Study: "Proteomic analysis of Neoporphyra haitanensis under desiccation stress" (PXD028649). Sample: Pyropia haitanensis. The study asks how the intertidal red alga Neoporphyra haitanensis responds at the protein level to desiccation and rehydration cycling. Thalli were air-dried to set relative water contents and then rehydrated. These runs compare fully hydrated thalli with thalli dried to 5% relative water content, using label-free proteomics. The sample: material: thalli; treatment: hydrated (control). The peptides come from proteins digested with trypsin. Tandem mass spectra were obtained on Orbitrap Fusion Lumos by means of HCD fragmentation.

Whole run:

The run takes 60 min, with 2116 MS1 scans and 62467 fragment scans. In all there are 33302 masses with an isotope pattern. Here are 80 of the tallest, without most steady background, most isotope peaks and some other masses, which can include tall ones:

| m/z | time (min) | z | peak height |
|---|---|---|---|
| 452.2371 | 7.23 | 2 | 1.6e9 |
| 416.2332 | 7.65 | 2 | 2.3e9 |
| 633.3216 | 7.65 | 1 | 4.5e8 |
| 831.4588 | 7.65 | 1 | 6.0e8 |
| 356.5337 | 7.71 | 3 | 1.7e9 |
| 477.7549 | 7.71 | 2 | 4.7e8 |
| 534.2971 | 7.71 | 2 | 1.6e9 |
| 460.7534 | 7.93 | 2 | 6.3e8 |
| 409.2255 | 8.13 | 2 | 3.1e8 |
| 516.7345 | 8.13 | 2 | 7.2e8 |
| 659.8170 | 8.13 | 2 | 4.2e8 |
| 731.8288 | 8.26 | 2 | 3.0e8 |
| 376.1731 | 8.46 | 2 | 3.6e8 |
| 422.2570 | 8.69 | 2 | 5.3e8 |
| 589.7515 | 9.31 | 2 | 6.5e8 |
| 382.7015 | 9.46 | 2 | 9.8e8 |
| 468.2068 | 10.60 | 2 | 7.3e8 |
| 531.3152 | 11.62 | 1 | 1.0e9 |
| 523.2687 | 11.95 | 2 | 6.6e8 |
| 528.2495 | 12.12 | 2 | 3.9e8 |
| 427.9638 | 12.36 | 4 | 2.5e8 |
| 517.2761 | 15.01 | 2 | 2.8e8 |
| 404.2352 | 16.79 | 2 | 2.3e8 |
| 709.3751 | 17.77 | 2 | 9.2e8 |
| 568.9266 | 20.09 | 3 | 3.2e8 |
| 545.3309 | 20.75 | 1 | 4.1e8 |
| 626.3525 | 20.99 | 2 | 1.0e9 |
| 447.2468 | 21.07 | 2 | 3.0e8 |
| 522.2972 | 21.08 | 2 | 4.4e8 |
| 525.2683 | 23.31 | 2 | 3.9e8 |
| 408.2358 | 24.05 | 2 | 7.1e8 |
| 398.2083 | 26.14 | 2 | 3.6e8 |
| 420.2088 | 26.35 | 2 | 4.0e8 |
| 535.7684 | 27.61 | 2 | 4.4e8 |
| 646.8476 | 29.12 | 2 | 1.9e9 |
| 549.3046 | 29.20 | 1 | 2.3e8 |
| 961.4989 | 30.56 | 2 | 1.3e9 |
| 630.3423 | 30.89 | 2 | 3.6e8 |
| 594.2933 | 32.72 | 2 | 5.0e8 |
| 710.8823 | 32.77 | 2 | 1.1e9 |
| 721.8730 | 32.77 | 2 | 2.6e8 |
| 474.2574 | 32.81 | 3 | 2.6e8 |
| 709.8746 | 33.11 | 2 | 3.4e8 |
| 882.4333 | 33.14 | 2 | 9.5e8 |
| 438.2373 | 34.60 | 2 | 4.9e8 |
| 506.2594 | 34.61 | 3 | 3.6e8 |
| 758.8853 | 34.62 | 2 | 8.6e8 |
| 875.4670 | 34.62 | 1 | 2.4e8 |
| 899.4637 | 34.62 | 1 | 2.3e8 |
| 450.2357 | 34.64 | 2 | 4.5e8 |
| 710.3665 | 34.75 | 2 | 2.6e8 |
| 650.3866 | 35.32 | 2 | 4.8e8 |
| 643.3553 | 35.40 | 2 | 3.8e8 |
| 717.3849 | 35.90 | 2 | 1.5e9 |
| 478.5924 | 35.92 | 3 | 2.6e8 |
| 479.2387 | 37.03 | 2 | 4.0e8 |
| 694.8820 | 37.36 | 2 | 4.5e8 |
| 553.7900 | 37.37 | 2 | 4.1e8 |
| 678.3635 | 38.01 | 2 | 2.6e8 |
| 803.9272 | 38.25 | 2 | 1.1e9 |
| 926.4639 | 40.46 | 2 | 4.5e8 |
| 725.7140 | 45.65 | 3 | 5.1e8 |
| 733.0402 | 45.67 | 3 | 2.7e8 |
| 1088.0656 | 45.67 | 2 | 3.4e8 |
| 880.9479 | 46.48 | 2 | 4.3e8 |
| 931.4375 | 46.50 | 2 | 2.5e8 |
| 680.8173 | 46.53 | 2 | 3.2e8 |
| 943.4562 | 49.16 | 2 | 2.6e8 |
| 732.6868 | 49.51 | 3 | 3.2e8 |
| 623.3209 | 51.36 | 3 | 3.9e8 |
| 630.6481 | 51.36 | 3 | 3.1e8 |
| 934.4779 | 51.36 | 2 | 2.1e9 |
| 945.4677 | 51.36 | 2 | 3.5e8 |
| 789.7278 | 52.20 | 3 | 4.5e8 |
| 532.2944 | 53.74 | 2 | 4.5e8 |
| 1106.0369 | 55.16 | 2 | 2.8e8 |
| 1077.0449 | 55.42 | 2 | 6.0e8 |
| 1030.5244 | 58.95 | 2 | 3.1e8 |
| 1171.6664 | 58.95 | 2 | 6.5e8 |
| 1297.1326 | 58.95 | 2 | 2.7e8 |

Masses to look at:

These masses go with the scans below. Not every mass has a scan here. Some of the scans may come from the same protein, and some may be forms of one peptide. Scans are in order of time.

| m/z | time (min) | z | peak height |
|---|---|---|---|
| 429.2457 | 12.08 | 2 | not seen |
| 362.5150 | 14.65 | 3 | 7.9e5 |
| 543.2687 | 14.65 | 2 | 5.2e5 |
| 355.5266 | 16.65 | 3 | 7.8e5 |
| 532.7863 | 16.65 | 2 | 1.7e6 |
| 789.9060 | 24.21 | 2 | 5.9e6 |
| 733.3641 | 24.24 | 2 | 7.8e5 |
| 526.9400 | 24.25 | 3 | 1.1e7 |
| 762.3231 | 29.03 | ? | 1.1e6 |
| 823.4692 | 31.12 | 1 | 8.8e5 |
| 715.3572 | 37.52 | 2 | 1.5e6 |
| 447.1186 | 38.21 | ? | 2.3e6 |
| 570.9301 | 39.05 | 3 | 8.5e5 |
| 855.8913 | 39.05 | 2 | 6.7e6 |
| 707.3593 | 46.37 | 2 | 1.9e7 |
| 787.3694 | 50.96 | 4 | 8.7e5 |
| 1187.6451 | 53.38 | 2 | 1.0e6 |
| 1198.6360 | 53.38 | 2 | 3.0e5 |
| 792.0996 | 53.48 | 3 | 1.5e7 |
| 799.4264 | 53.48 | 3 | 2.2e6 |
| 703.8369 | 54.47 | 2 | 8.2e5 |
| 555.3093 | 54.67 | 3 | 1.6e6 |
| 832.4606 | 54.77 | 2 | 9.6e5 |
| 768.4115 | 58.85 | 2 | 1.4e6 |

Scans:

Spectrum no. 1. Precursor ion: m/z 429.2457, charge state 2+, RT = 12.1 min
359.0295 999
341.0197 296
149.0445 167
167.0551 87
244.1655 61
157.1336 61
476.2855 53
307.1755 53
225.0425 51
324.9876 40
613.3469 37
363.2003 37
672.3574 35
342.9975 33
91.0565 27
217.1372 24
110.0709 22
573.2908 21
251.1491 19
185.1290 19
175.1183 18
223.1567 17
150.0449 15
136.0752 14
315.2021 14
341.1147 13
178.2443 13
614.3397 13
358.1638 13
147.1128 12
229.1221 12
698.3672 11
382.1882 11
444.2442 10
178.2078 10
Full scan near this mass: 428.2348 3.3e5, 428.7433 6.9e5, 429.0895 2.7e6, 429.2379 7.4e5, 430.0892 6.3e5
Fragment ions: y1 = 147.1128, a2 = 157.1336, b2 = 185.1290, y2 = 244.1655, y3 = 315.2021, y4 = 444.2442, y5 = 573.2908, y6 = 672.3574
Proposed peptide: ALVEEAPK selected as M+1
Confidence in the match: 85%
Source protein: Uncharacterized protein (I4F81_005333, A0ACC3BZ17, Pyropia yezoensis)

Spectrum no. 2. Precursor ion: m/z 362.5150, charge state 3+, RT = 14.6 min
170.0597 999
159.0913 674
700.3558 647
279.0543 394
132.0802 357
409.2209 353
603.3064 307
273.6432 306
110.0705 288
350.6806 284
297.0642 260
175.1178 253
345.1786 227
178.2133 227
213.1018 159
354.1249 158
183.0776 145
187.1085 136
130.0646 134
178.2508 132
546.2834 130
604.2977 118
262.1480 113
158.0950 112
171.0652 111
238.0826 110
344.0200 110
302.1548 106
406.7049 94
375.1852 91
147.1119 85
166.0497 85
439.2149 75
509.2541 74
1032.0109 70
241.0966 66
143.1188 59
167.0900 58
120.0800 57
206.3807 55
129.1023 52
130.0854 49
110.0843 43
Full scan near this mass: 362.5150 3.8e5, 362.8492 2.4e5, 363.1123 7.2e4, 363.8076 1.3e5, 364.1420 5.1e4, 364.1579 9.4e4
Fragment ions: H immonium = 110.0705, F immonium = 120.0800, y1-NH3 = 158.0950, W immonium = 159.0913, y1 = 175.1178, y2 = 262.1480, y4^2 = 273.6432, y5^2 = 302.1548, y6^2 = 350.6806, y3 = 409.2209, y4 = 546.2834, y5 = 603.3064, y6 = 700.3558
Proposed peptide: WAQPGHFSR
Confidence in the match: 99%
Source protein: Photosystem I P700 chlorophyll a apoprotein A1 (psaA, Q1XDK4, Pyropia yezoensis)

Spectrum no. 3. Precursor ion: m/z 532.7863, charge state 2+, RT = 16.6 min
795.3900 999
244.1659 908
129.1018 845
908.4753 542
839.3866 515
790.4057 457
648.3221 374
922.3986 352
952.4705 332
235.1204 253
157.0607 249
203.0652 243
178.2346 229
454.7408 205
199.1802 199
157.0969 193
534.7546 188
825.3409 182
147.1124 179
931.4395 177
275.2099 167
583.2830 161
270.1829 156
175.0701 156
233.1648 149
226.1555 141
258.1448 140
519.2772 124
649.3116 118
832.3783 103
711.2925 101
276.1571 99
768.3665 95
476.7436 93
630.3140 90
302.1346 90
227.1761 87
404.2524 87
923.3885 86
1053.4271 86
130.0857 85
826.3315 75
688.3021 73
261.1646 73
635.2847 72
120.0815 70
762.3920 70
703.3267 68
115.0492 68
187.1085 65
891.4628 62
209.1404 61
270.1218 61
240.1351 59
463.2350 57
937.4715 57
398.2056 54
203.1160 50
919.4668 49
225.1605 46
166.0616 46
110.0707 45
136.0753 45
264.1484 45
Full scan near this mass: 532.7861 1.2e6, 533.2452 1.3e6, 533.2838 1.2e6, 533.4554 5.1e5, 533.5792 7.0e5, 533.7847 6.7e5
Fragment ions: F immonium = 120.0815, a2 = 129.1018, y1-NH3 = 130.0857, y1 = 147.1124, b2 = 157.0969, b3 = 270.1829, y2 = 275.2099, y6^2 = 398.2056, y3 = 404.2524, y7^2 = 454.7408, y4 = 519.2772, y5-H2O = 630.3140, y5 = 648.3221, y6 = 795.3900, y7-NH3 = 891.4628, y7 = 908.4753
Proposed peptide: GVLFEDEKK
Confidence in the match: 99%
Source protein: Uncharacterized protein (I4F81_011311, A0ACC3CG33, Pyropia yezoensis)

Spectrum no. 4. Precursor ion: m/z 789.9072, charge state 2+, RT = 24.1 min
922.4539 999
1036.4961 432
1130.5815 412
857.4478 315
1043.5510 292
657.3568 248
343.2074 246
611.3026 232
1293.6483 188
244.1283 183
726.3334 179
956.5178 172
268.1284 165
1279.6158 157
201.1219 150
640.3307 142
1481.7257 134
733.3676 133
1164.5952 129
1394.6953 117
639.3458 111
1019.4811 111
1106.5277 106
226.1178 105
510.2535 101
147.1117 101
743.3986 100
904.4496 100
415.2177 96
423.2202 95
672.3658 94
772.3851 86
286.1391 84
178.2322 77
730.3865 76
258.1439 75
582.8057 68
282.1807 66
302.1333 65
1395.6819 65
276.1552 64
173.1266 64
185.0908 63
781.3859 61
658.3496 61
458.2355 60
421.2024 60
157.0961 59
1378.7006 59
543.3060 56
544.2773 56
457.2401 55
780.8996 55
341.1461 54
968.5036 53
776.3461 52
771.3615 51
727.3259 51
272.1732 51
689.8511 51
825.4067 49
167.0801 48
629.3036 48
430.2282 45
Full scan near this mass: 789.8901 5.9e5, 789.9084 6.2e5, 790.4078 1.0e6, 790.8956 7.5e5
Fragment ions: y1 = 147.1117, a2 = 173.1266, b2 = 201.1219, internal DK = 244.1283, y2-H2O = 258.1439, y2 = 276.1552, b3-H2O = 282.1807, internal SVD = 302.1333, b4 = 415.2177, y3 = 423.2202, internal SVDK = 430.2282, internal VDKN = 457.2401, y4 = 510.2535, b5 = 543.3060, y10^2 = 582.8057, y5 = 611.3026, b6-H2O = 639.3458, b6-NH3 = 640.3307, b6 = 657.3568, y12^2 = 689.8511, y6 = 726.3334, y13^2 = 733.3676, parent-H2O^2 = 780.8996, parent-NH3^2 = 781.3859, y7 = 825.4067, y8-H2O = 904.4496, y8 = 922.4539, b9 = 968.5036, y9-NH3 = 1019.4811, y9 = 1036.4961, y10 = 1164.5952, y11 = 1279.6158, y12 = 1378.7006
Proposed peptide: ISVDKNPVDTSFEK
Confidence in the match: 99%
Source protein: Photosystem I P700 chlorophyll a apoprotein A1 (psaA, Q1XDK4, Pyropia yezoensis)

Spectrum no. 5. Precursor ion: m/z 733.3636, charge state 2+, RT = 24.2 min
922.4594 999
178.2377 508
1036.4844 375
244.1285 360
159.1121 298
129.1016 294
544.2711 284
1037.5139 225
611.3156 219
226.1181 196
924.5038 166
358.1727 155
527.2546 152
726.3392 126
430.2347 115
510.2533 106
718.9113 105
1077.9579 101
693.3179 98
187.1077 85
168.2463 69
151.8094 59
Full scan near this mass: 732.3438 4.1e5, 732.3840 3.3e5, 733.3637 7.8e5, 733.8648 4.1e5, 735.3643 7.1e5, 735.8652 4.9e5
Relative to scan 4, this peptide measures about 113.09 Da lighter. The two peak together, so the shorter may have broken off the longer in the ion source. Recurring here: that scan's y4, y5, y6, y8 and y9. Shifted by that mass: that scan's b6 to 544.2711 (b5 here).
Fragment ions: y1-H2O = 129.1016, a2 = 159.1121, b2 = 187.1077, internal DK = 244.1285, internal DKN = 358.1727, b4 = 430.2347, y4 = 510.2533, b5-NH3 = 527.2546, b5 = 544.2711, y5 = 611.3156, y6 = 726.3392, y8 = 922.4594, y9 = 1036.4844
Proposed peptide: SVDKNPVDTSFEK
Confidence in the match: 99%
Source protein: Photosystem I P700 chlorophyll a apoprotein A1 (psaA, Q1XDK4, Pyropia yezoensis)

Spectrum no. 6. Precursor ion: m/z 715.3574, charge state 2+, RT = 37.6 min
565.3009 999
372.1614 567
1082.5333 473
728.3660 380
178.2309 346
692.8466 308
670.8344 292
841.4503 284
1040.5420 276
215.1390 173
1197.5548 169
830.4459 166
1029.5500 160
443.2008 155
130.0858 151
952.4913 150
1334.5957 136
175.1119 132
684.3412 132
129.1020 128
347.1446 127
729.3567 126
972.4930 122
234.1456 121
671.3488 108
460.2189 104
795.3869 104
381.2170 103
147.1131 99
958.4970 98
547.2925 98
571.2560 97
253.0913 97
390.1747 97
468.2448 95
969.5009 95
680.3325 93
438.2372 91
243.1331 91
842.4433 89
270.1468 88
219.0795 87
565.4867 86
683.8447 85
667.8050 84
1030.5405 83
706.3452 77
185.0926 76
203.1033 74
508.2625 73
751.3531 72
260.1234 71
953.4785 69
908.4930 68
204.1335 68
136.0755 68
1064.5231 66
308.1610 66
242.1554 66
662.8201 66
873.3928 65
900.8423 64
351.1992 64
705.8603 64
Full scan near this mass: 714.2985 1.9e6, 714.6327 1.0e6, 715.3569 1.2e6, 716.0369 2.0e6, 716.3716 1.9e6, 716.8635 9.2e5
Fragment ions: y1-H2O = 129.1020, y1-NH3 = 130.0858, Y immonium = 136.0755, y1 = 147.1131, internal PS = 185.0926, a2 = 215.1390, internal M(+15.99)A = 219.0795, y2 = 234.1456, b2 = 243.1331, b3-H2O = 372.1614, y3 = 381.2170, b3 = 390.1747, b4-H2O = 443.2008, y4 = 468.2448, y5-H2O = 547.2925, y5 = 565.3009, b5-H2O = 571.2560, b6-H2O = 684.3412, parent-H2O^2 = 706.3452, y6 = 728.3660, y7 = 841.4503, y8-NH3 = 952.4913, y8 = 969.5009, y9 = 1040.5420
Proposed peptide: ELM(+15.99)AQLYPSFSK
Confidence in the match: 99%
Source protein: Photosystem I P700 chlorophyll a apoprotein A1 (psaA, Q1XDK4, Pyropia yezoensis)

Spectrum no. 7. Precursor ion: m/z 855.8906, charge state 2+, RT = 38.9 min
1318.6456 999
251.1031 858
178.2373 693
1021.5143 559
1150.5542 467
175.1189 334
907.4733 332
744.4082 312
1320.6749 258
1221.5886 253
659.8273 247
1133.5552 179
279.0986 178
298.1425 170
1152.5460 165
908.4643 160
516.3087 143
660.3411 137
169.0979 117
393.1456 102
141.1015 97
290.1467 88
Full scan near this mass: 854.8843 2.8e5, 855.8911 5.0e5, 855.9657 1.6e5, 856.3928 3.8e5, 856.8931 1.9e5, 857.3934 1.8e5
Fragment ions: internal PA-CO = 141.1015, internal PA = 169.0979, y1 = 175.1189, a2 = 251.1031, b2 = 279.0986, y2 = 290.1467, internal PAE = 298.1425, b3 = 393.1456, y4 = 516.3087, y11^2 = 659.8273, y6 = 744.4082, y7 = 907.4733, y8 = 1021.5143, y9 = 1150.5542, y10 = 1221.5886, y11 = 1318.6456
Proposed peptide: DYNPAENYNNLLDR
Confidence in the match: 99%
Source protein: a variant or close relative of Photosystem I P700 chlorophyll a apoprotein A1 (psaA, Q1XDK4, Pyropia yezoensis)

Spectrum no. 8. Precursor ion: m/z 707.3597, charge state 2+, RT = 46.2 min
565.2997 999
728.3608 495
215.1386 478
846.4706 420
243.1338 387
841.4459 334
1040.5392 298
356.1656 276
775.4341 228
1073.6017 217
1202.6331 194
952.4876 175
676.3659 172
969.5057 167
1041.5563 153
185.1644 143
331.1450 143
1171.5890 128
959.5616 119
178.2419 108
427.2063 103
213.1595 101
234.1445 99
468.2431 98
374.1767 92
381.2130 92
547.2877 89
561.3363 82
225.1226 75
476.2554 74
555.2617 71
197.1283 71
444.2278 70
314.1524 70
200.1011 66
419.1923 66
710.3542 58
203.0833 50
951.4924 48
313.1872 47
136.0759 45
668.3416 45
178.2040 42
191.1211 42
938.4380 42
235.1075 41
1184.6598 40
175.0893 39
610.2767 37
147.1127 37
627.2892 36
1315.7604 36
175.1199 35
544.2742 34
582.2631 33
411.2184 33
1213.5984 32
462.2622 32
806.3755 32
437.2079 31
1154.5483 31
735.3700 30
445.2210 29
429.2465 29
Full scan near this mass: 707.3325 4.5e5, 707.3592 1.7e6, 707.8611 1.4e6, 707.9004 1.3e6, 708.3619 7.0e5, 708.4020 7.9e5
Compared with scan 6, the neutral mass is about 16.00 Da lighter. Shared peaks include that scan's y2, y3, y4, y5, y6, y7, y8 and y9. Shifted by that mass: that scan's b3 to 374.1767.
Fragment ions: Y immonium = 136.0759, y1 = 147.1127, internal MA-CO = 175.0893, internal AQ = 200.1011, internal MA = 203.0833, a2 = 215.1386, b2-H2O = 225.1226, y2 = 234.1445, internal SF = 235.1075, b2 = 243.1338, internal AQL = 313.1872, internal MAQ = 331.1450, b3-H2O = 356.1656, b3 = 374.1767, y3 = 381.2130, internal PSFS = 419.1923, internal LMAQ = 444.2278, y4 = 468.2431, y8-H2O^2 = 476.2554, y5-H2O = 547.2877, b5-H2O = 555.2617, y5 = 565.2997, b6-H2O = 668.3416, y6-H2O = 710.3542, y6 = 728.3608, y7 = 841.4459, y8-H2O = 951.4924, y8 = 969.5057, y9 = 1040.5392, y10-NH3 = 1154.5483, y10 = 1171.5890
Proposed peptide: ELMAQLYPSFSK
Confidence in the match: 99%
Source protein: Photosystem I P700 chlorophyll a apoprotein A1 (psaA, Q1XDK4, Pyropia yezoensis)
Probable second peptide in the scan: VLENLAVDVSSIR [z=2] - y1 = 175.1199, b2 = 213.1595, y5 = 561.3363, y6 = 676.3659, y7 = 775.4341, y8 = 846.4706, y10 = 1073.6017, y11 = 1202.6331

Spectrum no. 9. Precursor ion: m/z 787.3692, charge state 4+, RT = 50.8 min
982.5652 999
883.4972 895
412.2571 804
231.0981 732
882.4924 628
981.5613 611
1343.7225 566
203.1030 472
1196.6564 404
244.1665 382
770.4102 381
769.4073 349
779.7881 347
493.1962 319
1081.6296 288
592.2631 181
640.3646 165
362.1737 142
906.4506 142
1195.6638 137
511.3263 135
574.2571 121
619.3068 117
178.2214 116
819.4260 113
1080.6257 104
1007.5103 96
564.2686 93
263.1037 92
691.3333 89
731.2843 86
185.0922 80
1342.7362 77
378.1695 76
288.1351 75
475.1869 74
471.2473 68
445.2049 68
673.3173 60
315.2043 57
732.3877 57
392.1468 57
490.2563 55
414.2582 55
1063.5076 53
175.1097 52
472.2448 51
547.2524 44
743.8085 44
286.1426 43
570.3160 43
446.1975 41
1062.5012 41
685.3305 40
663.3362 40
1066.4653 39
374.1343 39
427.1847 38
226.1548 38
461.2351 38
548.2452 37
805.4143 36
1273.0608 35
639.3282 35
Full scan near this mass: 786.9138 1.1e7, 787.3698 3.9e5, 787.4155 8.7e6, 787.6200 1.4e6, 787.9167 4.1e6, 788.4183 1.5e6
Fragment ions: a2 = 175.1097, b2-H2O = 185.0922, b2 = 203.1030, b3-H2O = 286.1426, y4-H2O = 472.2448, y4 = 490.2563, y5 = 619.3068, y6 = 732.3877, y7 = 819.4260, y8 = 906.4506, y9 = 1007.5103
Proposed peptide: TTTWIWNLHADAHDFDSQTSSLEEVSR
Confidence in the match: 90%
Source protein: Photosystem I P700 chlorophyll a apoprotein A1 (psaA, Q1XDK4, Pyropia yezoensis)

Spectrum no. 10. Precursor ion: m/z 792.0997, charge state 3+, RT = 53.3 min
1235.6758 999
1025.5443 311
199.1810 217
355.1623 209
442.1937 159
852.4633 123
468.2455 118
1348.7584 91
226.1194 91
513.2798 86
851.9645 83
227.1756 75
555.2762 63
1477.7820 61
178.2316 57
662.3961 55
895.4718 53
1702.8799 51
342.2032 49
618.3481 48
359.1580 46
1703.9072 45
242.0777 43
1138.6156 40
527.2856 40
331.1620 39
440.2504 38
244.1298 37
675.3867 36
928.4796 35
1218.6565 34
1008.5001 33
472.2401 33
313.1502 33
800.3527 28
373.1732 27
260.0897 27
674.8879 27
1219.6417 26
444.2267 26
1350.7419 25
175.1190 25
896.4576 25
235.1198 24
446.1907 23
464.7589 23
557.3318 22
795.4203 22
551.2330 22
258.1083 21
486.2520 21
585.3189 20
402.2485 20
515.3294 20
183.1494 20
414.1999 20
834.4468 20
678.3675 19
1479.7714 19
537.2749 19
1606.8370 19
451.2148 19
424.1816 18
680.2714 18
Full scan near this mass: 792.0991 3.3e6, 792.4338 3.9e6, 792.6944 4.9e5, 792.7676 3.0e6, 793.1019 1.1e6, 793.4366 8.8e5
Fragment ions: y1 = 175.1190, a2 = 199.1810, internal PQ = 226.1194, b2 = 227.1756, internal PH = 235.1198, internal SGV = 244.1298, internal QE = 258.1083, internal SPQ = 313.1502, internal SGVS = 331.1620, b3 = 342.2032, internal PQE = 355.1623, internal DSGV = 359.1580, internal LDSG = 373.1732, y3 = 402.2485, internal SPQE = 442.1937, y7^2 = 464.7589, b5-H2O = 468.2455, b5 = 486.2520, y8^2 = 513.2798, y4 = 515.3294, b6 = 585.3189, y10^2 = 618.3481, y5 = 662.3961, y11^2 = 674.8879, y11^2 13C = 675.3867, y18^3 = 678.3675, y14^2 = 851.9645, y14^2 13C = 852.4633, y15^2 = 895.4718, b10-H2O = 1008.5001, y8 = 1025.5443, y9 = 1138.6156, b12-H2O = 1218.6565, b12-NH3 = 1219.6417, y10 = 1235.6758, y11 = 1348.7584
Proposed peptide: LLDSGVSPQEIPLPHEFLINR
Confidence in the match: 99%
Source protein: Photosystem I P700 chlorophyll a apoprotein A1 (psaA, Q1XDK4, Pyropia yezoensis)

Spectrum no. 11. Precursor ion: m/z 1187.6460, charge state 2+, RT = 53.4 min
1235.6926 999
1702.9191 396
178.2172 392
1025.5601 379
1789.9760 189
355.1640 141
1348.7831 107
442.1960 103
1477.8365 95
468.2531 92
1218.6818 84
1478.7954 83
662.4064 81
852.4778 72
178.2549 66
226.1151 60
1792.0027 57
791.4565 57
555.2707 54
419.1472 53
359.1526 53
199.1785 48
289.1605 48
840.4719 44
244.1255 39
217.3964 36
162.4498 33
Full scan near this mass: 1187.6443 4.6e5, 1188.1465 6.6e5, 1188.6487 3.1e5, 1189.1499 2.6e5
Same neutral mass as scan 10, in a different charge state and at about the same time. Recurring here: that scan's y5, y8, y10 and y11.
Fragment ions: a2 = 199.1785, y2 = 289.1605, internal PQE = 355.1640, internal SPQE = 442.1960, b5-H2O = 468.2531, y5 = 662.4064, y6 = 791.4565, y8 = 1025.5601, y10-NH3 = 1218.6818, y10 = 1235.6926, y11 = 1348.7831, y12 = 1477.8365, y14 = 1702.9191, y15 = 1789.9760
Proposed peptide: LLDSGVSPQEIPLPHEFLINR
Confidence in the match: 90%
Source protein: Photosystem I P700 chlorophyll a apoprotein A1 (psaA, Q1XDK4, Pyropia yezoensis)

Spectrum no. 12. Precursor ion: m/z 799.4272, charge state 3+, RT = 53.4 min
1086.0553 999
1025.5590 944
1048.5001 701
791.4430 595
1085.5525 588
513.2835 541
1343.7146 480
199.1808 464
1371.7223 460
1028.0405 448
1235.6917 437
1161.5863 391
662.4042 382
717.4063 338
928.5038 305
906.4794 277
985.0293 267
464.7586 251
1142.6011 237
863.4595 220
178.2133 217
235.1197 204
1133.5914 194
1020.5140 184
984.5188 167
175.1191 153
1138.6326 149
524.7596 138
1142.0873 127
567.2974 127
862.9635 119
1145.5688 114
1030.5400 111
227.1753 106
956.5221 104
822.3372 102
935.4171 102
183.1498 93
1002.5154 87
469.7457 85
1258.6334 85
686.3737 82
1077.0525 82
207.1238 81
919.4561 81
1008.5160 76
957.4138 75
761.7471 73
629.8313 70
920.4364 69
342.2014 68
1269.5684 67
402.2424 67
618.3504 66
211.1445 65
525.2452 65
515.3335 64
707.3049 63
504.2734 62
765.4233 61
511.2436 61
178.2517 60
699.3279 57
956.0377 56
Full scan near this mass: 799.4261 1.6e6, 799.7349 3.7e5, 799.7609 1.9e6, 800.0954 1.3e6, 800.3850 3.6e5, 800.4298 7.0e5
Relative to scan 11, this peptide measures about 21.98 Da heavier. Recurring here: scan 11's y5, y6, y8 and y10.
Fragment ions: y1 = 175.1191, internal IP-CO = 183.1498, a2 = 199.1808, internal PH-CO = 207.1238, internal IP = 211.1445, b2 = 227.1753, internal PH = 235.1197, b3 = 342.2014, y3 = 402.2424, y7^2 = 464.7586, y8-H2O^2 = 504.2734, y8^2 = 513.2835, y4 = 515.3335, y10^2 = 618.3504, y5 = 662.4042, y6 = 791.4430, y14^2 = 862.9635, y14^2 13C = 863.4595, y15^2 = 906.4794, y7 = 928.5038, y17^2 = 984.5188, y17^2 13C = 985.0293, y8-NH3 = 1008.5160, y8 = 1025.5590, y18^2 = 1028.0405, b10 = 1048.5001, y19-NH3^2 = 1077.0525, y19^2 = 1085.5525, y19^2 13C = 1086.0553, y20-NH3^2 = 1133.5914, y9 = 1138.6326, y20^2 = 1142.0873, b11 = 1161.5863, y10 = 1235.6917, b12 = 1258.6334, a13 = 1343.7146, b13 = 1371.7223
Proposed peptide: LLDSGVSPQEIPLPHEFLINR, carrying a sodium ion in place of a proton (+21.982 Da) at an undetermined site
Confidence in the match: 90%
Source protein: Photosystem I P700 chlorophyll a apoprotein A1 (psaA, Q1XDK4, Pyropia yezoensis)

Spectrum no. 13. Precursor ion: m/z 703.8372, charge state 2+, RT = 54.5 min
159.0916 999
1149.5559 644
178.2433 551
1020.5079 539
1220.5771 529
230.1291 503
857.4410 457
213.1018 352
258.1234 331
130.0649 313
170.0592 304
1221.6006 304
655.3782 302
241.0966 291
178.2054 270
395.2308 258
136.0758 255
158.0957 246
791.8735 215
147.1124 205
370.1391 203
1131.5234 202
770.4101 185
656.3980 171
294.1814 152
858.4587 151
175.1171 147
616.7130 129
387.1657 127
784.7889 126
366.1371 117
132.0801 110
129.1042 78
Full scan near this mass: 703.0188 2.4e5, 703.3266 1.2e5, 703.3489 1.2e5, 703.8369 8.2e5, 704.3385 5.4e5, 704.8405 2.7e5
Fragment ions: Y immonium = 136.0758, y1 = 147.1124, W immonium = 159.0916, a2 = 230.1291, b2 = 258.1234, y2 = 294.1814, b3 = 387.1657, y3 = 395.2308, y5 = 655.3782, y6 = 770.4101, y7 = 857.4410, y8 = 1020.5079, y9-H2O = 1131.5234, y9 = 1149.5559, y10 = 1220.5771
Proposed peptide: WAEYSDFLTFK
Confidence in the match: 99%
Source protein: Photosystem I P700 chlorophyll a apoprotein A1 (psaA, Q1XDK4, Pyropia yezoensis)

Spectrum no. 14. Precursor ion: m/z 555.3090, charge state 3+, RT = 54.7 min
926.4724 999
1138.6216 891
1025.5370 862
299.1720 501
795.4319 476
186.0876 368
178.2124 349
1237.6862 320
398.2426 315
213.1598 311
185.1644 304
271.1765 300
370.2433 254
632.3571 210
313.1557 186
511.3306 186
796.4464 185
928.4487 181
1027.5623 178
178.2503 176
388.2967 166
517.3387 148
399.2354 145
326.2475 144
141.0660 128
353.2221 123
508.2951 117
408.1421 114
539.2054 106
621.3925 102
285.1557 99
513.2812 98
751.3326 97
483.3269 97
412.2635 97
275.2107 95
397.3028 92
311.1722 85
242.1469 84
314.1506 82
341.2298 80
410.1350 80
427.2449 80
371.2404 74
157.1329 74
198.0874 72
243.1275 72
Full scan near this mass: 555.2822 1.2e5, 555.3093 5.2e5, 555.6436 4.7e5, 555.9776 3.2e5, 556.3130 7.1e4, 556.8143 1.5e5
Fragment ions: internal LV-CO = 185.1644, b3 = 186.0876, internal LV = 213.1598, y2 = 275.2107, internal GGAL = 299.1720, b5 = 314.1506, internal LVL = 326.2475, y3 = 388.2967, internal YDE = 408.1421, b7-H2O = 508.2951, y8^2 = 513.2812, y4 = 517.3387, y5 = 632.3571, y6 = 795.4319, y7 = 926.4724, y8 = 1025.5370, y9 = 1138.6216, y10 = 1237.6862
Proposed peptide: GAGGALVLVMYDELKK
Confidence in the match: 99%
Source protein: Uncharacterized protein (I4F81_011311, A0ACC3CG33, Pyropia yezoensis)

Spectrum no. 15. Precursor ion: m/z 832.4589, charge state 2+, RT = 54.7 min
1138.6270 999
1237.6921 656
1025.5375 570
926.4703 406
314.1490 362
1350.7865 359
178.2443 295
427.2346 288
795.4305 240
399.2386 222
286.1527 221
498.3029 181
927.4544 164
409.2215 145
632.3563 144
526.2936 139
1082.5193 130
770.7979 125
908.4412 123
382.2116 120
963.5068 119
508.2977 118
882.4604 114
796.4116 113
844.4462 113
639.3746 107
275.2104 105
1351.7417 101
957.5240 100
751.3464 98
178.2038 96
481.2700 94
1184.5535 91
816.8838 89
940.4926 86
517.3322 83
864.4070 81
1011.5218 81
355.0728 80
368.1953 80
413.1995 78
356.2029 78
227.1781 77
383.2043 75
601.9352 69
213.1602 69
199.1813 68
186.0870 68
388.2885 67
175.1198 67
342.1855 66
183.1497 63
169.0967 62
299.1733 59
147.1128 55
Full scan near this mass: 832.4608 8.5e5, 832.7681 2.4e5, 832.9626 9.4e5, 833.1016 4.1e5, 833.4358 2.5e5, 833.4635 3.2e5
The same neutral mass as scan 14, at another charge and at about the same time. The peaks in common include that scan's y3, y4, y5, y6, y7, y8, y9 and y10.
Fragment ions: y1 = 147.1128, b3 = 186.0870, internal LV = 213.1602, y2 = 275.2104, a5 = 286.1527, internal GGAL = 299.1733, b5 = 314.1490, y3 = 388.2885, a6 = 399.2386, b6-H2O = 409.2215, b6 = 427.2346, a7 = 498.3029, b7-H2O = 508.2977, y4 = 517.3322, b7 = 526.2936, y5 = 632.3563, b8 = 639.3746, y6 = 795.4305, y7-H2O = 908.4412, y7 = 926.4703, y8 = 1025.5375, y9 = 1138.6270, y10 = 1237.6921, y11 = 1350.7865
Proposed peptide: GAGGALVLVMYDELKK
Confidence in the match: 99%
Source protein: Uncharacterized protein (I4F81_011311, A0ACC3CG33, Pyropia yezoensis)

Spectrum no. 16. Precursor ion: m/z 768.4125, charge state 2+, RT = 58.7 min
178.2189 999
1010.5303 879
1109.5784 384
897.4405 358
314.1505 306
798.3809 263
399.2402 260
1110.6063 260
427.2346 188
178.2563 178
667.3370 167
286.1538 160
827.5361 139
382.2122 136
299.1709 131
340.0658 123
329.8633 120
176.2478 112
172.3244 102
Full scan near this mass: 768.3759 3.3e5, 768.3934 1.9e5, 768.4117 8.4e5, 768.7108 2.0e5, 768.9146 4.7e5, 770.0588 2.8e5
Relative to scan 15, this peptide measures about 128.09 Da lighter. Shared peaks include that scan's b5 and b6. Shifted by that mass: scan 15's y6 to 667.3370 (y5 here), y7 to 798.3809 (y6 here), y8 to 897.4405 (y7 here), y9 to 1010.5303 (y8 here).
Fragment ions: a5 = 286.1538, b5 = 314.1505, a6 = 399.2402, b6 = 427.2346, y5 = 667.3370, y6 = 798.3809, y7 = 897.4405, y8 = 1010.5303
Proposed peptide: GAGGALVLVMYDELK
Confidence in the match: 90%
Source protein: Uncharacterized protein (I4F81_011311, A0ACC3CG33, Pyropia yezoensis)

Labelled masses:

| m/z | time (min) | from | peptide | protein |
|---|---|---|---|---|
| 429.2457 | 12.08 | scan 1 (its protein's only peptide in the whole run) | ALVEEAPK selected as M+1 | Uncharacterized protein (A0ACC3BZ17) (rests on one peptide) |
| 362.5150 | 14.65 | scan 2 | WAQPGHFSR | psaA |
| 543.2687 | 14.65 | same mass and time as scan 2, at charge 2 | WAQPGHFSR | psaA |
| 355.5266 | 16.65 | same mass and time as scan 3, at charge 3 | GVLFEDEKK | Uncharacterized protein (A0ACC3CG33) |
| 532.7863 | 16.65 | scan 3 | GVLFEDEKK | Uncharacterized protein (A0ACC3CG33) |
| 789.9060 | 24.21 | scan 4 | ISVDKNPVDTSFEK | psaA |
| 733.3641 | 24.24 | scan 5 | SVDKNPVDTSFEK | psaA |
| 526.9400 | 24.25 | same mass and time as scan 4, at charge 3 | ISVDKNPVDTSFEK | psaA |
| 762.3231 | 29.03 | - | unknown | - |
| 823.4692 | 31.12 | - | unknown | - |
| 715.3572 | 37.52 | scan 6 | ELM(+15.99)AQLYPSFSK | psaA |
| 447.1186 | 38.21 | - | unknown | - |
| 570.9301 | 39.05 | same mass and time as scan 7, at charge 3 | DYNPAENYNNLLDR | a variant or close relative of psaA |
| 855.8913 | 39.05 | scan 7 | DYNPAENYNNLLDR | a variant or close relative of psaA |
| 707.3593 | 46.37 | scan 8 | ELMAQLYPSFSK | psaA |
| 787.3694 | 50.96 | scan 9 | TTTWIWNLHADAHDFDSQTSSLEEVSR | psaA |
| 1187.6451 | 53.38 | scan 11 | LLDSGVSPQEIPLPHEFLINR | psaA |
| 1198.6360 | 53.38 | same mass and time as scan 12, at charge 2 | LLDSGVSPQEIPLPHEFLINR plus a sodium ion in place of a proton (+21.982 Da), site not determined | psaA |
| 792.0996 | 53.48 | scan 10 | LLDSGVSPQEIPLPHEFLINR | psaA |
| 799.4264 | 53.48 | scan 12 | LLDSGVSPQEIPLPHEFLINR, carrying a sodium ion in place of a proton (+21.982 Da) at an undetermined site | psaA |
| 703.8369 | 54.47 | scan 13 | WAEYSDFLTFK | psaA |
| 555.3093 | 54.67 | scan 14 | GAGGALVLVMYDELKK | Uncharacterized protein (A0ACC3CG33) |
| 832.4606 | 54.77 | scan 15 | GAGGALVLVMYDELKK | Uncharacterized protein (A0ACC3CG33) |
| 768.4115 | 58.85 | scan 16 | GAGGALVLVMYDELK | Uncharacterized protein (A0ACC3CG33) |

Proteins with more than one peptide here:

- Scans 2, 4, 5, 6, 7, 8, 9, 10, 11, 12 and 13: 8 peptides of Photosystem I P700 chlorophyll a apoprotein A1 (psaA, Q1XDK4, Pyropia yezoensis) or of its close relatives.
- Scans 3, 14, 15 and 16: 3 peptides of Uncharacterized protein (I4F81_011311, A0ACC3CG33, Pyropia yezoensis). These scans cover residues 267-275 and 347-362 of its 368 residues.